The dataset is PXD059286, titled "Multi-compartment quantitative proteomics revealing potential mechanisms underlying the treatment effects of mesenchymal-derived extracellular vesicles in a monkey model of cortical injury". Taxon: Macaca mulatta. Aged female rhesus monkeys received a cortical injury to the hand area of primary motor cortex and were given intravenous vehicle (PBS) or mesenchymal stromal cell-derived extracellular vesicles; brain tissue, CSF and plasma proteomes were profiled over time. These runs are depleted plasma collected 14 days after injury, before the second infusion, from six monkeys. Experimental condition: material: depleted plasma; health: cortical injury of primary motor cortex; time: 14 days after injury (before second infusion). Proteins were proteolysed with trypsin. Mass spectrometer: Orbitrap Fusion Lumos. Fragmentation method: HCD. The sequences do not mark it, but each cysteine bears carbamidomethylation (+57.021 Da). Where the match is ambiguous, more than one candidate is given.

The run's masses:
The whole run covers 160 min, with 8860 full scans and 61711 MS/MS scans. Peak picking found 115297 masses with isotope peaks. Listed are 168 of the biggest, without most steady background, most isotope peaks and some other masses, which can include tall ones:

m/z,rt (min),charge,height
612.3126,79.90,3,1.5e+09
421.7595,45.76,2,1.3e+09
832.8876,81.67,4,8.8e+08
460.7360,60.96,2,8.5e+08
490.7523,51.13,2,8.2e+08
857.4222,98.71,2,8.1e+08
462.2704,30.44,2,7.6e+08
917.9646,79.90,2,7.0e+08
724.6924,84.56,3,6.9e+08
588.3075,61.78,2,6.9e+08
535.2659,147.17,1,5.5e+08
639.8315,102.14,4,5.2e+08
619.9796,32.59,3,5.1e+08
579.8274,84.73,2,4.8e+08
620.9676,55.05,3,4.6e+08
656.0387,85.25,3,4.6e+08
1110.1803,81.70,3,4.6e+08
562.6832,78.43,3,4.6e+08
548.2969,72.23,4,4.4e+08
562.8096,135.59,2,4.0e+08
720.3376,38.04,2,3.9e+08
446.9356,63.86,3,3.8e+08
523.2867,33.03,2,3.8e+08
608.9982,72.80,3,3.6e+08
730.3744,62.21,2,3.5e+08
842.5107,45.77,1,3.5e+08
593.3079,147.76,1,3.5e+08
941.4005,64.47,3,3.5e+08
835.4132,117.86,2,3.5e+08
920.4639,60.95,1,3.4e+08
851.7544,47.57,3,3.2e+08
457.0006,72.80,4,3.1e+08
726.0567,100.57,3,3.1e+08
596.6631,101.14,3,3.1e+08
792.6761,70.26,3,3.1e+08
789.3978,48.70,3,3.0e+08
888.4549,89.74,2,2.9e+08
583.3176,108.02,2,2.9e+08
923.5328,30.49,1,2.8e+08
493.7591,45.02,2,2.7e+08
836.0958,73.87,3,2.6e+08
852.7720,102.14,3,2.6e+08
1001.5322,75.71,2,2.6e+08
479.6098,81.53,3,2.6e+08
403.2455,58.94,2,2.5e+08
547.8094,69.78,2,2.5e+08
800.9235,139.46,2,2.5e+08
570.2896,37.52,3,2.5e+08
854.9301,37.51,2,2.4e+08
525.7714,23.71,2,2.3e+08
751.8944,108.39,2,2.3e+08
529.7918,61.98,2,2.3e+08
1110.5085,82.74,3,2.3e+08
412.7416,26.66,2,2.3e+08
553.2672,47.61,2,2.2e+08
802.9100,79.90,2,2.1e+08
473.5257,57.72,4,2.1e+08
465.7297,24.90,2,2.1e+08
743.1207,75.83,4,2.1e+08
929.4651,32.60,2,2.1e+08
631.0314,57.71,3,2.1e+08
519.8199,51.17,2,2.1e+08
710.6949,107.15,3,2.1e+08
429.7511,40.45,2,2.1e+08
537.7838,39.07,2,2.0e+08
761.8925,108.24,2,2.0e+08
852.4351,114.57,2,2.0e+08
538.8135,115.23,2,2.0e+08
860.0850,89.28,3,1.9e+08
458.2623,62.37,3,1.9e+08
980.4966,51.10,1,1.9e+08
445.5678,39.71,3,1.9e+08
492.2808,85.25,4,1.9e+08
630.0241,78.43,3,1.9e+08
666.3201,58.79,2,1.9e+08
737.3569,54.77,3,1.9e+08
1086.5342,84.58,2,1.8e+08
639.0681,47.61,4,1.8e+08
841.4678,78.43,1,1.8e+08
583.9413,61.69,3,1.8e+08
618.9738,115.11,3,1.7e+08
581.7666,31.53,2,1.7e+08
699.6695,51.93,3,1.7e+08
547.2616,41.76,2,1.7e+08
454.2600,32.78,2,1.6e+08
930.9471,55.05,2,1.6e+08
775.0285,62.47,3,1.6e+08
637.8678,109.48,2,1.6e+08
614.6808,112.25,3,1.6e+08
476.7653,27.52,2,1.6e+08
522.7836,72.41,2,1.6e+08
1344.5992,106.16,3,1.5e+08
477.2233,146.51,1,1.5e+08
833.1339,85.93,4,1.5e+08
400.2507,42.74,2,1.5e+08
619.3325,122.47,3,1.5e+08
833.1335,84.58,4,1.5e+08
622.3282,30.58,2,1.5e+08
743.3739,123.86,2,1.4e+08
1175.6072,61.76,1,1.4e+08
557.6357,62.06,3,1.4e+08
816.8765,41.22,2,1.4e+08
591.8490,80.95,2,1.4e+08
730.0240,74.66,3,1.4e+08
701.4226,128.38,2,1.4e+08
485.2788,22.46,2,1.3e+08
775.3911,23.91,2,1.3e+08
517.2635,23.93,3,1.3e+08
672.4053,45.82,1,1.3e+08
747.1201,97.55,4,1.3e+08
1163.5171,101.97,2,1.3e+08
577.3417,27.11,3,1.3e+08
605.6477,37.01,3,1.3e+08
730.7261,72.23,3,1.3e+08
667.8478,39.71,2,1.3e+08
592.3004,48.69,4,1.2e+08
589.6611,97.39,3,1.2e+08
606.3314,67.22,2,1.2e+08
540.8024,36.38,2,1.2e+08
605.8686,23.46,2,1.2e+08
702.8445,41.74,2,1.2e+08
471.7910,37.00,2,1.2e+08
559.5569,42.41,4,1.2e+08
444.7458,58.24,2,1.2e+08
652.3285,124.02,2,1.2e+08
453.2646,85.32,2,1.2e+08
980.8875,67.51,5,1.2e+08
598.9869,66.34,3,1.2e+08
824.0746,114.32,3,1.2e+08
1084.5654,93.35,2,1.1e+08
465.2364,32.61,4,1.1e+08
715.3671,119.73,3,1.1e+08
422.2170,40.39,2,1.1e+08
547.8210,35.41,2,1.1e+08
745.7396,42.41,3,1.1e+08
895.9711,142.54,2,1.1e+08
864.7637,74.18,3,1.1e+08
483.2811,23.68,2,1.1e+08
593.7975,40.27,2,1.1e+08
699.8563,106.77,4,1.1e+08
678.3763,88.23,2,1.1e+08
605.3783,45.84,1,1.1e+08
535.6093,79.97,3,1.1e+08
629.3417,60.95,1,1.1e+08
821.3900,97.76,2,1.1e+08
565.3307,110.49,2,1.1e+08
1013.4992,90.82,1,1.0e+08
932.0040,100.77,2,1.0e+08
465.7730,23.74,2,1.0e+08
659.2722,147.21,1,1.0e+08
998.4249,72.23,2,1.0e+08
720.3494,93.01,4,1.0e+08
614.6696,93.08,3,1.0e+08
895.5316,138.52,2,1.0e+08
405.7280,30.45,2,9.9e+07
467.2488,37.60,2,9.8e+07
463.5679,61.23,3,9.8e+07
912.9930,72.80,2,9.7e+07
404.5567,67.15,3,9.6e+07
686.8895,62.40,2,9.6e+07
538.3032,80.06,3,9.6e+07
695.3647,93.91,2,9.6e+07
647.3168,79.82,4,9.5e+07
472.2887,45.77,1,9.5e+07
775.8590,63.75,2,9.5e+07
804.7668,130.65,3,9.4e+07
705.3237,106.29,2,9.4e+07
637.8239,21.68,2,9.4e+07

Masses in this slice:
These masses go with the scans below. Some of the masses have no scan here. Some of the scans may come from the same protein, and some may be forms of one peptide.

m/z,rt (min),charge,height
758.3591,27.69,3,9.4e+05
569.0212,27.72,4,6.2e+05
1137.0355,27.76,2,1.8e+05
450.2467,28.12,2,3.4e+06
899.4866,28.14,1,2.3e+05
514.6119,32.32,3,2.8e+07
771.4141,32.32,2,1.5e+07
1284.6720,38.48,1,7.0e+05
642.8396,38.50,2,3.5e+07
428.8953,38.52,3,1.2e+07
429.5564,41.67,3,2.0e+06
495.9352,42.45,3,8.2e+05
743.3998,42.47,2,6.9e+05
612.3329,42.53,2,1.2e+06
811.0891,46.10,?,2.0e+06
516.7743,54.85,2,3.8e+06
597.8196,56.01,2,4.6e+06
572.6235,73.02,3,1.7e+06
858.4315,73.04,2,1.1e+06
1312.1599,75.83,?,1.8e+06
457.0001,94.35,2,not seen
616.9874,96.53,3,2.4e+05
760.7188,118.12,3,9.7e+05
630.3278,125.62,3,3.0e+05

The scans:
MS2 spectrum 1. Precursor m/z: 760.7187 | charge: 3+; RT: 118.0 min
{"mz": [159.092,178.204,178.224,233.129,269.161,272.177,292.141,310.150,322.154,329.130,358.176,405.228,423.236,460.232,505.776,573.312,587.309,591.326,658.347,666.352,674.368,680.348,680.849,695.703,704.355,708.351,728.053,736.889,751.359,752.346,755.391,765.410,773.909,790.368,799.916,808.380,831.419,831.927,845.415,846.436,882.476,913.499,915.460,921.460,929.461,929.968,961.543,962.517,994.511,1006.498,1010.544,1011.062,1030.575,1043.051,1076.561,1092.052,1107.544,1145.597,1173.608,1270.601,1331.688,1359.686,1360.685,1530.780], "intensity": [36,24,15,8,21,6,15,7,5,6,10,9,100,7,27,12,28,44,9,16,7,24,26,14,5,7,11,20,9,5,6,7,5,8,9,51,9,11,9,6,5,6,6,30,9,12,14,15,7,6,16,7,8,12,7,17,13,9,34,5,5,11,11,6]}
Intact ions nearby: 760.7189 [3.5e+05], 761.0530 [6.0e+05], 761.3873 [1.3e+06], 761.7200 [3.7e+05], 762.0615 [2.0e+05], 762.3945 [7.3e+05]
Peak identities: 269.16 (y2 +HL), 423.24 (y4 +PG), 591.33 (y6 +PA), 751.36 (y7 +C), 808.38 (y8 +G), 921.46 (y9 +L), 1107.54 (y10 +W), 1270.60 (y11 +Y), 1092.05 (y19++), 358.18 (b3 +PPY), 1010.54 (b9), 505.78 (b9++), 1173.61 (b10 +Y), 587.31 (b10++), 1359.69 (b11 +W), 680.35 (b11++), 736.89 (b12++ +L), 845.42 (b14++ +GC), 929.46 (b16++ +PA), 1006.50 (b18++ +PG), 405.23 (y4-H2O), 1331.69 (a11), 292.14 (PGH internal), 329.13 (CPA internal), 460.23 (PAPGH internal), 159.09 (immonium W), 680.85 (b11++ iso1), 929.97 (b16++ iso1), 1360.69 (b11 iso1)
Possible sequences:
1. PPYPRSIAQYWLGCPAPGHL	very high, 99%
Protein: Vitronectin (EGK_08321, G7NGJ1)

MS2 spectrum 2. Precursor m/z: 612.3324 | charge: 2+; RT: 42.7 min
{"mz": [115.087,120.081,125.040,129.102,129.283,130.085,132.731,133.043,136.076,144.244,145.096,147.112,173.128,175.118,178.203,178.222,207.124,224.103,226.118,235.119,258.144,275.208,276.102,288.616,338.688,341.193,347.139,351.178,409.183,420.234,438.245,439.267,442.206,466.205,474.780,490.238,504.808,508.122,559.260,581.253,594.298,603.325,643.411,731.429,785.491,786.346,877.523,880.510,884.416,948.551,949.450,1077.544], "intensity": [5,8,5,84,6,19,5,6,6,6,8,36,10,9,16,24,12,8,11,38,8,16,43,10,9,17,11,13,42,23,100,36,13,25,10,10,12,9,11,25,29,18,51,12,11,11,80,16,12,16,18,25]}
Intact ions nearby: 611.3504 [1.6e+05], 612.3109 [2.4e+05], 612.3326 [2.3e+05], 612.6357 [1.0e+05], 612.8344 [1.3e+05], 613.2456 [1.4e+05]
Peak identities: 147.11 (y1 +K), 275.21 (y2 +K), 643.41 (y6), 877.52 (y8 +PH), 439.27 (y8++), 948.55 (y9 +A), 474.78 (y9++), 276.10 (b3 +SGM), 347.14 (b4 +A), 581.25 (b6 +PH), 949.45 (b10), 1077.54 (b11 +K), 129.10 (y1-H2O), 130.09 (y1-NH3), 603.33 (precursor-H2O++)
Possible sequences:
1. SGMAPHPSLAKK	moderate, 80%
Protein: Vitronectin (EGK_08321, G7NGJ1), if the peptide is right

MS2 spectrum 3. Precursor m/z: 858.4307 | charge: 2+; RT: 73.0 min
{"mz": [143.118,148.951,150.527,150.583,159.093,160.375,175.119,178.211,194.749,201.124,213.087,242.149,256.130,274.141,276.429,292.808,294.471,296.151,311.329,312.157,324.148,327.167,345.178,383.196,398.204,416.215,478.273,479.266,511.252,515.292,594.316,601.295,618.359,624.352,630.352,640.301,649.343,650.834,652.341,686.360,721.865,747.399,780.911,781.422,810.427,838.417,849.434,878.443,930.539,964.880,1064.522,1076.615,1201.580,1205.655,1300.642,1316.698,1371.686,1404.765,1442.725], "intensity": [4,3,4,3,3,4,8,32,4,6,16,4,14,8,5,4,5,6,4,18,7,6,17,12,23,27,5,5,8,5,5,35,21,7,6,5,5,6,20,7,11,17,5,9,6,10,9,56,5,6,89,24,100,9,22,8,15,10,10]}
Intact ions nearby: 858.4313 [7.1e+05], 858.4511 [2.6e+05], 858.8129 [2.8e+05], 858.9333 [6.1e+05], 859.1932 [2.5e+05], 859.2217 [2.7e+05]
Peak identities: 175.12 (y1 +R), 618.36 (y6), 747.40 (y7 +E), 878.44 (y8 +M), 1064.52 (y9 +W), 1201.58 (y10 +H), 601.30 (y10++), 1300.64 (y11 +V), 650.83 (y11++), 1371.69 (y12 +A), 1442.73 (y13 +A), 721.87 (y13++), 274.14 (b3 +SSV), 345.18 (b4 +A), 416.22 (b5 +A), 652.34 (b7 +VH), 838.42 (b8 +W), 256.13 (b3-H2O), 327.17 (b4-H2O), 398.20 (b5-H2O), 624.35 (a7), 810.43 (a8), 849.43 (precursor-H2O++), 201.12 (VT internal), 242.15 (VAA internal), 296.15 (HW-CO internal), 324.15 (HW internal), 159.09 (immonium W)
Possible sequences:
1. SSVAAVHWMEGSVVTR	very high, 99%
Protein: Vitamin K-dependent protein Z (EGK_09477, G7NJN3)

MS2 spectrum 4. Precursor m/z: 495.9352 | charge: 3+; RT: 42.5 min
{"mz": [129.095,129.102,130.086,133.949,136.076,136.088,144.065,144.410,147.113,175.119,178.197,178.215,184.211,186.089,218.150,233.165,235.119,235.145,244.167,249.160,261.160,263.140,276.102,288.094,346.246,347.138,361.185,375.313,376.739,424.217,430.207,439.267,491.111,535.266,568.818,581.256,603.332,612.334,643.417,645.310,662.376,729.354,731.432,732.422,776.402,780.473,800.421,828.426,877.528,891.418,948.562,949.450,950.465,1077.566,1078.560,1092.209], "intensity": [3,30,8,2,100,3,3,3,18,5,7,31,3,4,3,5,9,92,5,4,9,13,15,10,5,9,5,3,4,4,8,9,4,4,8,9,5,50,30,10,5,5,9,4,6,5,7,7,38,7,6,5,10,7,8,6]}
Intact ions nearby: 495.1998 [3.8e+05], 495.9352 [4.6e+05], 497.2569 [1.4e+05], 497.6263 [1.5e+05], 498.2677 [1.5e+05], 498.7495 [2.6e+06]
Peak identities: 147.11 (y1 +K), 346.25 (y3 +AK), 643.42 (y6 +PSL), 780.47 (y7 +H), 877.53 (y8 +P), 439.27 (y8++), 948.56 (y9 +A), 568.82 (y11++ +GM), 612.33 (y12++ +S), 263.14 (b2 +YV), 129.10 (y1-H2O), 130.09 (y1-NH3), 603.33 (y12-H2O++), 235.15 (a2), 235.12 (PH internal), 276.10 (SGM internal), 347.14 (SGMA internal), 136.08 (immonium Y)
Possible sequences:
1. YVSGMAPHPSLAKK	very high, 99%
Protein: Vitronectin (EGK_08321, G7NGJ1)

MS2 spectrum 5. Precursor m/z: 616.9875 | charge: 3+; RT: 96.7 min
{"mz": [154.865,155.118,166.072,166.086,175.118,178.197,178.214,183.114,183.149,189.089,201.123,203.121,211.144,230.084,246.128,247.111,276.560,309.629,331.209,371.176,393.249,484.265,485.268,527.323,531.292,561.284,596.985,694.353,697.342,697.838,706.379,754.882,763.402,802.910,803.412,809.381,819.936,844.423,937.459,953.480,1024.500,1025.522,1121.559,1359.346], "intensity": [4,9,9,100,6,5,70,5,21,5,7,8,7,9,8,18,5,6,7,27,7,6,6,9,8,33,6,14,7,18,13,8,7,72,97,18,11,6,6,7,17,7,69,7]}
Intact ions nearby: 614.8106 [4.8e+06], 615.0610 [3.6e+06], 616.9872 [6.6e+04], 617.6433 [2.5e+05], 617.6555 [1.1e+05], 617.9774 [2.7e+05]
Peak identities: 175.12 (y1 +R), 953.48 (y9), 1121.56 (y11 +PA), 561.28 (y11++), 1024.50 (b10)
Possible sequences:
1. LASRGQNPAEGSFSTLGR isolated at M+1	very low, 35%
2. IEFAEQINKM(ox)EARPR isolated at M+1	very low, 15%
Protein: RING-type E3 ubiquitin transferase (RNF6, A0A5F8A3S0), if the peptide is right

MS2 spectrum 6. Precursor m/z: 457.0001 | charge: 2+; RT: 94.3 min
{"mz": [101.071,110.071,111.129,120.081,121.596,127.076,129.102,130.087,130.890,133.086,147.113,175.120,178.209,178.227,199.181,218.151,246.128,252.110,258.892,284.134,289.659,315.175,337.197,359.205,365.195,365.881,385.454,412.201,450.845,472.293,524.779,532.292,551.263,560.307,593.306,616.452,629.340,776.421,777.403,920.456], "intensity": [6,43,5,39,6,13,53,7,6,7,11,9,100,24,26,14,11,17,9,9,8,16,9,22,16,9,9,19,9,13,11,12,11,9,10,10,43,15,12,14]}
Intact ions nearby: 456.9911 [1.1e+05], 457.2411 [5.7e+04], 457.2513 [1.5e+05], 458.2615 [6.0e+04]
Peak identities: no ion series assigned
Possible sequences: not identified

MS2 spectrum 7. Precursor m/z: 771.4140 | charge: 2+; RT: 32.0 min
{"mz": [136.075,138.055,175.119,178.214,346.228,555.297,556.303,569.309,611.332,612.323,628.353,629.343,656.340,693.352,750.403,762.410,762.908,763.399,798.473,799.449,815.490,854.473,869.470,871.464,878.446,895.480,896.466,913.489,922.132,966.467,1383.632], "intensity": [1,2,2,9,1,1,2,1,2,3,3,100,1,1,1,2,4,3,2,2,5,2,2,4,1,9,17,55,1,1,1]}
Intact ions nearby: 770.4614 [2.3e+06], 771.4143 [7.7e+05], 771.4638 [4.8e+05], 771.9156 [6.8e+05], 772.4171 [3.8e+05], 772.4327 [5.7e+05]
Peak identities: 175.12 (y1 +R), 629.34 (y5), 628.35 (b5), 798.47 (b7 +AV), 913.49 (b8 +D), 612.32 (y5-NH3), 611.33 (b5-NH3), 895.48 (b8-H2O), 896.47 (b8-NH3), 762.41 (precursor-H2O++), 762.91 (precursor-NH3++), 136.08 (immonium Y)
Possible sequences:
1. TRRVDAVDPPYPR	high, 90%
Protein: Vitronectin (EGK_08321, G7NGJ1)

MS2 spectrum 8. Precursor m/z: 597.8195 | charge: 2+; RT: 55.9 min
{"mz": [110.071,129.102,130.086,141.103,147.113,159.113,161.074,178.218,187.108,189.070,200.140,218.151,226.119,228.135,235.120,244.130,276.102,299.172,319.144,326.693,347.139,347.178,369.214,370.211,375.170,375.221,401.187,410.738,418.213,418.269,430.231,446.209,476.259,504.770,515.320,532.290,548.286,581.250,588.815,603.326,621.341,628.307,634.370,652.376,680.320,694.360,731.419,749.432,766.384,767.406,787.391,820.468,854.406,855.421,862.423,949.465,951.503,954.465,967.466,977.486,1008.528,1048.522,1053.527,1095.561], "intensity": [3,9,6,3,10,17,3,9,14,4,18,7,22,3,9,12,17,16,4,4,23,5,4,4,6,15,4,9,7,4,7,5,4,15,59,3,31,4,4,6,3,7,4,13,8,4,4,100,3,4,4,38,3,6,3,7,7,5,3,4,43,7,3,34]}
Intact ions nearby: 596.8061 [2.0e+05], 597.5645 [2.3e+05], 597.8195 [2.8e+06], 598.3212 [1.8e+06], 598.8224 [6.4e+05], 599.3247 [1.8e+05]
Peak identities: 147.11 (y1 +K), 218.15 (y2 +A), 418.27 (y4 +SL), 515.32 (y5 +P), 652.38 (y6 +H), 326.69 (y6++), 749.43 (y7 +P), 375.22 (y7++), 820.47 (y8 +A), 410.74 (y8++), 951.50 (y9 +M), 476.26 (y9++), 1008.53 (y10 +G), 504.77 (y10++), 1095.56 (y11 +S), 548.29 (y11++), 187.11 (b2 +VS), 244.13 (b3 +G), 375.17 (b4 +M), 446.21 (b5 +A), 680.32 (b7 +PH), 977.49 (b10 +PSL), 1048.52 (b11 +A), 129.10 (y1-H2O), 130.09 (y1-NH3), 200.14 (y2-H2O), 634.37 (y6-H2O), 731.42 (y7-H2O), 226.12 (b3-H2O), 159.11 (a2), 347.18 (a4), 418.21 (a5), 588.82 (precursor-H2O++), 161.07 (GM-CO internal), 189.07 (GM internal), 235.12 (PH internal), 276.10 (SGM internal), 347.14 (SGMA internal), 369.21 (PSLA internal), 532.29 (PHPSL internal), 603.33 (PHPSLA internal), 110.07 (immonium H)
Possible sequences:
1. VSGMAPHPSLAK	very high, 99%
Protein: Vitronectin (EGK_08321, G7NGJ1)

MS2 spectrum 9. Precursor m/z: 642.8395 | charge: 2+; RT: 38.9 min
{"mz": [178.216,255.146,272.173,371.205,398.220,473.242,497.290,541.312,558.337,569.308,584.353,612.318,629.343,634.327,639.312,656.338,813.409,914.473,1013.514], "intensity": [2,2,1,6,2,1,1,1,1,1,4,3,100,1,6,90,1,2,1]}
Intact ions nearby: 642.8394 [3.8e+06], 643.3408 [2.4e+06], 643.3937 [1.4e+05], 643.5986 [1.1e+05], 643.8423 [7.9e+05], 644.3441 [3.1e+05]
Relative to scan 7, this peptide measures about 257.15 Da lighter. The peaks in common include scan 7's y5. Shifted by that mass: that scan's b5 to 371.21 (b3 here), b7 to 541.31 (b5 here), b8 to 656.34 (b6 here).
Peak identities: 272.17 (y2 +PR), 629.34 (y5 +PPY), 914.47 (y8 +AVD), 371.21 (b3 +RVD), 541.31 (b5 +AV), 656.34 (b6 +D), 1013.51 (b9 +PPY), 255.15 (y2-NH3), 612.32 (y5-NH3), 639.31 (b6-NH3), 634.33 (precursor-NH3++)
Possible sequences:
1. RVDAVDPPYPR	high, 90%
Protein: Vitronectin (EGK_08321, G7NGJ1)

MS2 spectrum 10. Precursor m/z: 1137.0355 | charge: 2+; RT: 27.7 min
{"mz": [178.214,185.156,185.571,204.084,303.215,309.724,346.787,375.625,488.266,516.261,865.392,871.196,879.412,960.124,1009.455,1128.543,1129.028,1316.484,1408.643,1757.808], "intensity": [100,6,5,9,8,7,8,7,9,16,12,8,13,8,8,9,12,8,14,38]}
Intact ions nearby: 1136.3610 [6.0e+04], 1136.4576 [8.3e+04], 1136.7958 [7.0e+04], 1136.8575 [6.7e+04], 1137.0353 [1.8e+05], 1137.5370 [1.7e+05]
Peak identities: 303.22 (y2 +KR), 1408.64 (y12), 1757.81 (y15 +PHD), 879.41 (y15++), 516.26 (b4), 865.39 (b7 +PHD), 488.27 (a4)
Possible sequences:
1. KQCVPHDQCACGVLTSEKR	low, 60%
Protein: Vitamin K-dependent protein Z (EGK_09477, G7NJN3), if the peptide is right

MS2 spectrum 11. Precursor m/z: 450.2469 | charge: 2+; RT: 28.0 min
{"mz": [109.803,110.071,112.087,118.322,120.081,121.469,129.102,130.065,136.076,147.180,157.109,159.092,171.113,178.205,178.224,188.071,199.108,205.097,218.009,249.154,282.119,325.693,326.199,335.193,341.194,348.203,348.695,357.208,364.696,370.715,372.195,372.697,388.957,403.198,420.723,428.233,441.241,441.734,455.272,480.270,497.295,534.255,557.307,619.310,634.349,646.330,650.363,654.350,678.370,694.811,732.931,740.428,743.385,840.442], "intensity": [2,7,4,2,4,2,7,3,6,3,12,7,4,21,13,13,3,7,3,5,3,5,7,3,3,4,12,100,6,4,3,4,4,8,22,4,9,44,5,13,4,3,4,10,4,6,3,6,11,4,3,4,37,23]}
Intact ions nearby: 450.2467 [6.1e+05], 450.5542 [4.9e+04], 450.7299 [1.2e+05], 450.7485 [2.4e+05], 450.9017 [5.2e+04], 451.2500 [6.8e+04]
Peak identities: 205.10 (y1 +W), 403.20 (y3 +PT), 646.33 (y5 +SR), 743.39 (y6 +P), 372.20 (y6++), 341.19 (b3 +RPS), 497.30 (b4 +R), 249.15 (b4++), 348.20 (b6++ +PT), 480.27 (b4-NH3), 678.37 (b6-NH3), 441.24 (precursor-H2O++), 441.73 (precursor-NH3++), 112.09 (immonium R-NH3), 159.09 (immonium W)
Possible sequences:
1. RPSRPTW	high, 95%
Protein: Vitronectin (EGK_08321, G7NGJ1)

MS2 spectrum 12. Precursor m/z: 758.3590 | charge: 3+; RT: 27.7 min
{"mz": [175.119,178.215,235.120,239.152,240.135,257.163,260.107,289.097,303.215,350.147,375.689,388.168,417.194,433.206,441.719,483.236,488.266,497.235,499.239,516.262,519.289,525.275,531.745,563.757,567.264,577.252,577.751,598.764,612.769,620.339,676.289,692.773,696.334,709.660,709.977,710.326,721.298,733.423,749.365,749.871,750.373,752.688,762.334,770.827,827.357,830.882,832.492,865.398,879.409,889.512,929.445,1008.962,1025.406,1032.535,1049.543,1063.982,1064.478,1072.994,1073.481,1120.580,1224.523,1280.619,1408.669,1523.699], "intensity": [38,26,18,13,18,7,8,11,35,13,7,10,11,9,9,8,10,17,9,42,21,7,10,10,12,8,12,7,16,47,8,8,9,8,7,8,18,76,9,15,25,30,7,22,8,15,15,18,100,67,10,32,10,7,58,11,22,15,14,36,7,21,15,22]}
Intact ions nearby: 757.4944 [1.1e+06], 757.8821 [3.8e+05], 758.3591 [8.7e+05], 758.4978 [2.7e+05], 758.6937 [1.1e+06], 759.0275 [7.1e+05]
Peak identities: 175.12 (y1 +R), 303.22 (y2 +K), 519.29 (y4 +SE), 620.34 (y5 +T), 733.42 (y6 +L), 832.49 (y7 +V), 889.51 (y8 +G), 1049.54 (y9 +C), 525.28 (y9++), 1120.58 (y10 +A), 1280.62 (y11 +C), 1408.67 (y12 +Q), 1523.70 (y13 +D), 830.88 (y14++ +H), 879.41 (y15++ +P), 1008.96 (y17++ +CV), 1072.99 (y18++ +Q), 257.16 (b2 +KQ), 417.19 (b3 +C), 516.26 (b4 +V), 750.37 (b6 +PH), 375.69 (b6++), 865.40 (b7 +D), 433.21 (b7++), 497.24 (b8++ +Q), 577.25 (b9++ +C), 1224.52 (b10 +A), 612.77 (b10++), 721.30 (b12++ +CG), 770.83 (b13++ +V), 696.33 (y12-NH3++), 1063.98 (y18-H2O++), 1064.48 (y18-NH3++), 239.15 (b2-H2O), 240.14 (b2-NH3), 499.24 (b4-NH3), 488.27 (a4), 752.69 (precursor-NH3+++), 235.12 (PH internal), 260.11 (CV internal), 289.10 (QC internal), 350.15 (PHD internal), 388.17 (QCV internal)
Possible sequences:
1. KQCVPHDQCACGVLTSEKR	very high, 99%
Protein: Vitamin K-dependent protein Z (EGK_09477, G7NJN3)

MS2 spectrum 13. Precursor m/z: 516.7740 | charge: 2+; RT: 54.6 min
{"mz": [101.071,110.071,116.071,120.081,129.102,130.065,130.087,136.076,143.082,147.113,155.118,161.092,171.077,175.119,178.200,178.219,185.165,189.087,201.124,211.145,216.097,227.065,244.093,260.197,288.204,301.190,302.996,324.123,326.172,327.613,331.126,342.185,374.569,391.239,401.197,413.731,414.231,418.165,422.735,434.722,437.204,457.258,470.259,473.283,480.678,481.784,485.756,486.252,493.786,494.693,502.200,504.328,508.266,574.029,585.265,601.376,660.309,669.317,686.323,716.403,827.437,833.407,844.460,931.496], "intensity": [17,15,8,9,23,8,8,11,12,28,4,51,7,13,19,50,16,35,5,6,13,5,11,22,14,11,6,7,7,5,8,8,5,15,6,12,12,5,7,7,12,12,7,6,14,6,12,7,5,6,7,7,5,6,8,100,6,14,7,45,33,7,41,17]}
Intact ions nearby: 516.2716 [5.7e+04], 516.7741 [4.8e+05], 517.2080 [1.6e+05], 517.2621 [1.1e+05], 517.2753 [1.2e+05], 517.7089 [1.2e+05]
Peak identities: 147.11 (y1 +K), 260.20 (y2 +I), 391.24 (y3 +M), 504.33 (y4 +L), 601.38 (y5 +P), 301.19 (y5++), 716.40 (y6 +D), 844.46 (y7 +Q), 422.74 (y7++), 931.50 (y8 +S), 189.09 (b2 +TS), 129.10 (y1-H2O), 130.09 (y1-NH3), 827.44 (y7-NH3), 413.73 (y7-H2O++), 171.08 (b2-H2O), 161.09 (a2), 508.27 (precursor-NH3++), 211.15 (PL internal), 216.10 (SQ internal), 244.09 (QD internal), 326.17 (DPL internal), 331.13 (SQD internal), 342.19 (PLM internal), 101.07 (immonium Q), 414.23 (y7-H2O++ iso1)
Possible sequences:
1. TSQDPLMIK	very high, 99%
Protein: Vitamin K-dependent protein Z (EGK_09477, G7NJN3)

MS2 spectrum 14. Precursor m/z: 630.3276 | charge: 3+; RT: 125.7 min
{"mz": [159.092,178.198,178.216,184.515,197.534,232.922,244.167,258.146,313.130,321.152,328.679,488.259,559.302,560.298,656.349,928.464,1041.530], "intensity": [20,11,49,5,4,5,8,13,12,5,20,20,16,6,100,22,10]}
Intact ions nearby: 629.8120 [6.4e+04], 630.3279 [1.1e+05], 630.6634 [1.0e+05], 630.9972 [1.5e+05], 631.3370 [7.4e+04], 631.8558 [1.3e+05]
Peak identities: 488.26 (y5), 559.30 (y6 +A), 656.35 (y7 +P), 328.68 (y7++), 928.46 (y10 +GSQ), 313.13 (b3-H2O), 258.15 (TGV internal), 159.09 (immonium W)
Possible sequences:
1. GSWFLTGVLGSQPAGGQAR	high, 90%
Protein: Vitamin K-dependent protein Z (EGK_09477, G7NJN3)

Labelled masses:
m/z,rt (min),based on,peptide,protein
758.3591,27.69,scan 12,KQCVPHDQCACGVLTSEKR,Vitamin K-dependent protein Z (G7NJN3)
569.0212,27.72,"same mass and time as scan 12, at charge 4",KQCVPHDQCACGVLTSEKR,Vitamin K-dependent protein Z (G7NJN3)
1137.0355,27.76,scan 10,KQCVPHDQCACGVLTSEKR (uncertain),"Vitamin K-dependent protein Z (G7NJN3), if the peptide is right"
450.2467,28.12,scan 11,RPSRPTW,Vitronectin (G7NGJ1)
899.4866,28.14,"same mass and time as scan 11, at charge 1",RPSRPTW,Vitronectin (G7NGJ1)
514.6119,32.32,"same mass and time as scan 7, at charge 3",TRRVDAVDPPYPR,Vitronectin (G7NGJ1)
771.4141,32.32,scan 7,TRRVDAVDPPYPR,Vitronectin (G7NGJ1)
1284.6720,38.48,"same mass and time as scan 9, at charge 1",RVDAVDPPYPR,Vitronectin (G7NGJ1)
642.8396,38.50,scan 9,RVDAVDPPYPR,Vitronectin (G7NGJ1)
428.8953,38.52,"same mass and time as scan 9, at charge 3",RVDAVDPPYPR,Vitronectin (G7NGJ1)
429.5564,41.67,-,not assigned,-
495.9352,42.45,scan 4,YVSGMAPHPSLAKK,Vitronectin (G7NGJ1)
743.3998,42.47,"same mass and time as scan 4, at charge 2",YVSGMAPHPSLAKK,Vitronectin (G7NGJ1)
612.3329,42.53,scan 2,SGMAPHPSLAKK (uncertain),"Vitronectin (G7NGJ1), if the peptide is right"
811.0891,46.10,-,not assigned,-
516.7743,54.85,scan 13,TSQDPLMIK,Vitamin K-dependent protein Z (G7NJN3)
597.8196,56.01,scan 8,VSGMAPHPSLAK,Vitronectin (G7NGJ1)
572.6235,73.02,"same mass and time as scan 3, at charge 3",SSVAAVHWMEGSVVTR,Vitamin K-dependent protein Z (G7NJN3)
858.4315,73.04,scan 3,SSVAAVHWMEGSVVTR,Vitamin K-dependent protein Z (G7NJN3)
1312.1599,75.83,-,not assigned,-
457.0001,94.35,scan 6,not assigned,-
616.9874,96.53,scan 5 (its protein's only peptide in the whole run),LASRGQNPAEGSFSTLGR isolated at M+1 (only a guess),"RNF6, if the peptide is right (rests on one peptide)"
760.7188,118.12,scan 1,PPYPRSIAQYWLGCPAPGHL,Vitronectin (G7NGJ1)
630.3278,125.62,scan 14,GSWFLTGVLGSQPAGGQAR,Vitamin K-dependent protein Z (G7NJN3)

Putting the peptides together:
- Scans 1, 4, 7, 8, 9 and 11: 6 peptides of Vitronectin (EGK_08321, G7NGJ1). These scans cover residues 365-378, 405-411 and 462-489 of its 489 residues. Scan 2 may belong here too.
- Scans 3, 12, 13 and 14: 4 peptides of Vitamin K-dependent protein Z (EGK_09477, G7NJN3). These scans cover residues 187-205, 259-267, 368-383 and 387-405 of its 424 residues. Scan 10 may belong here too.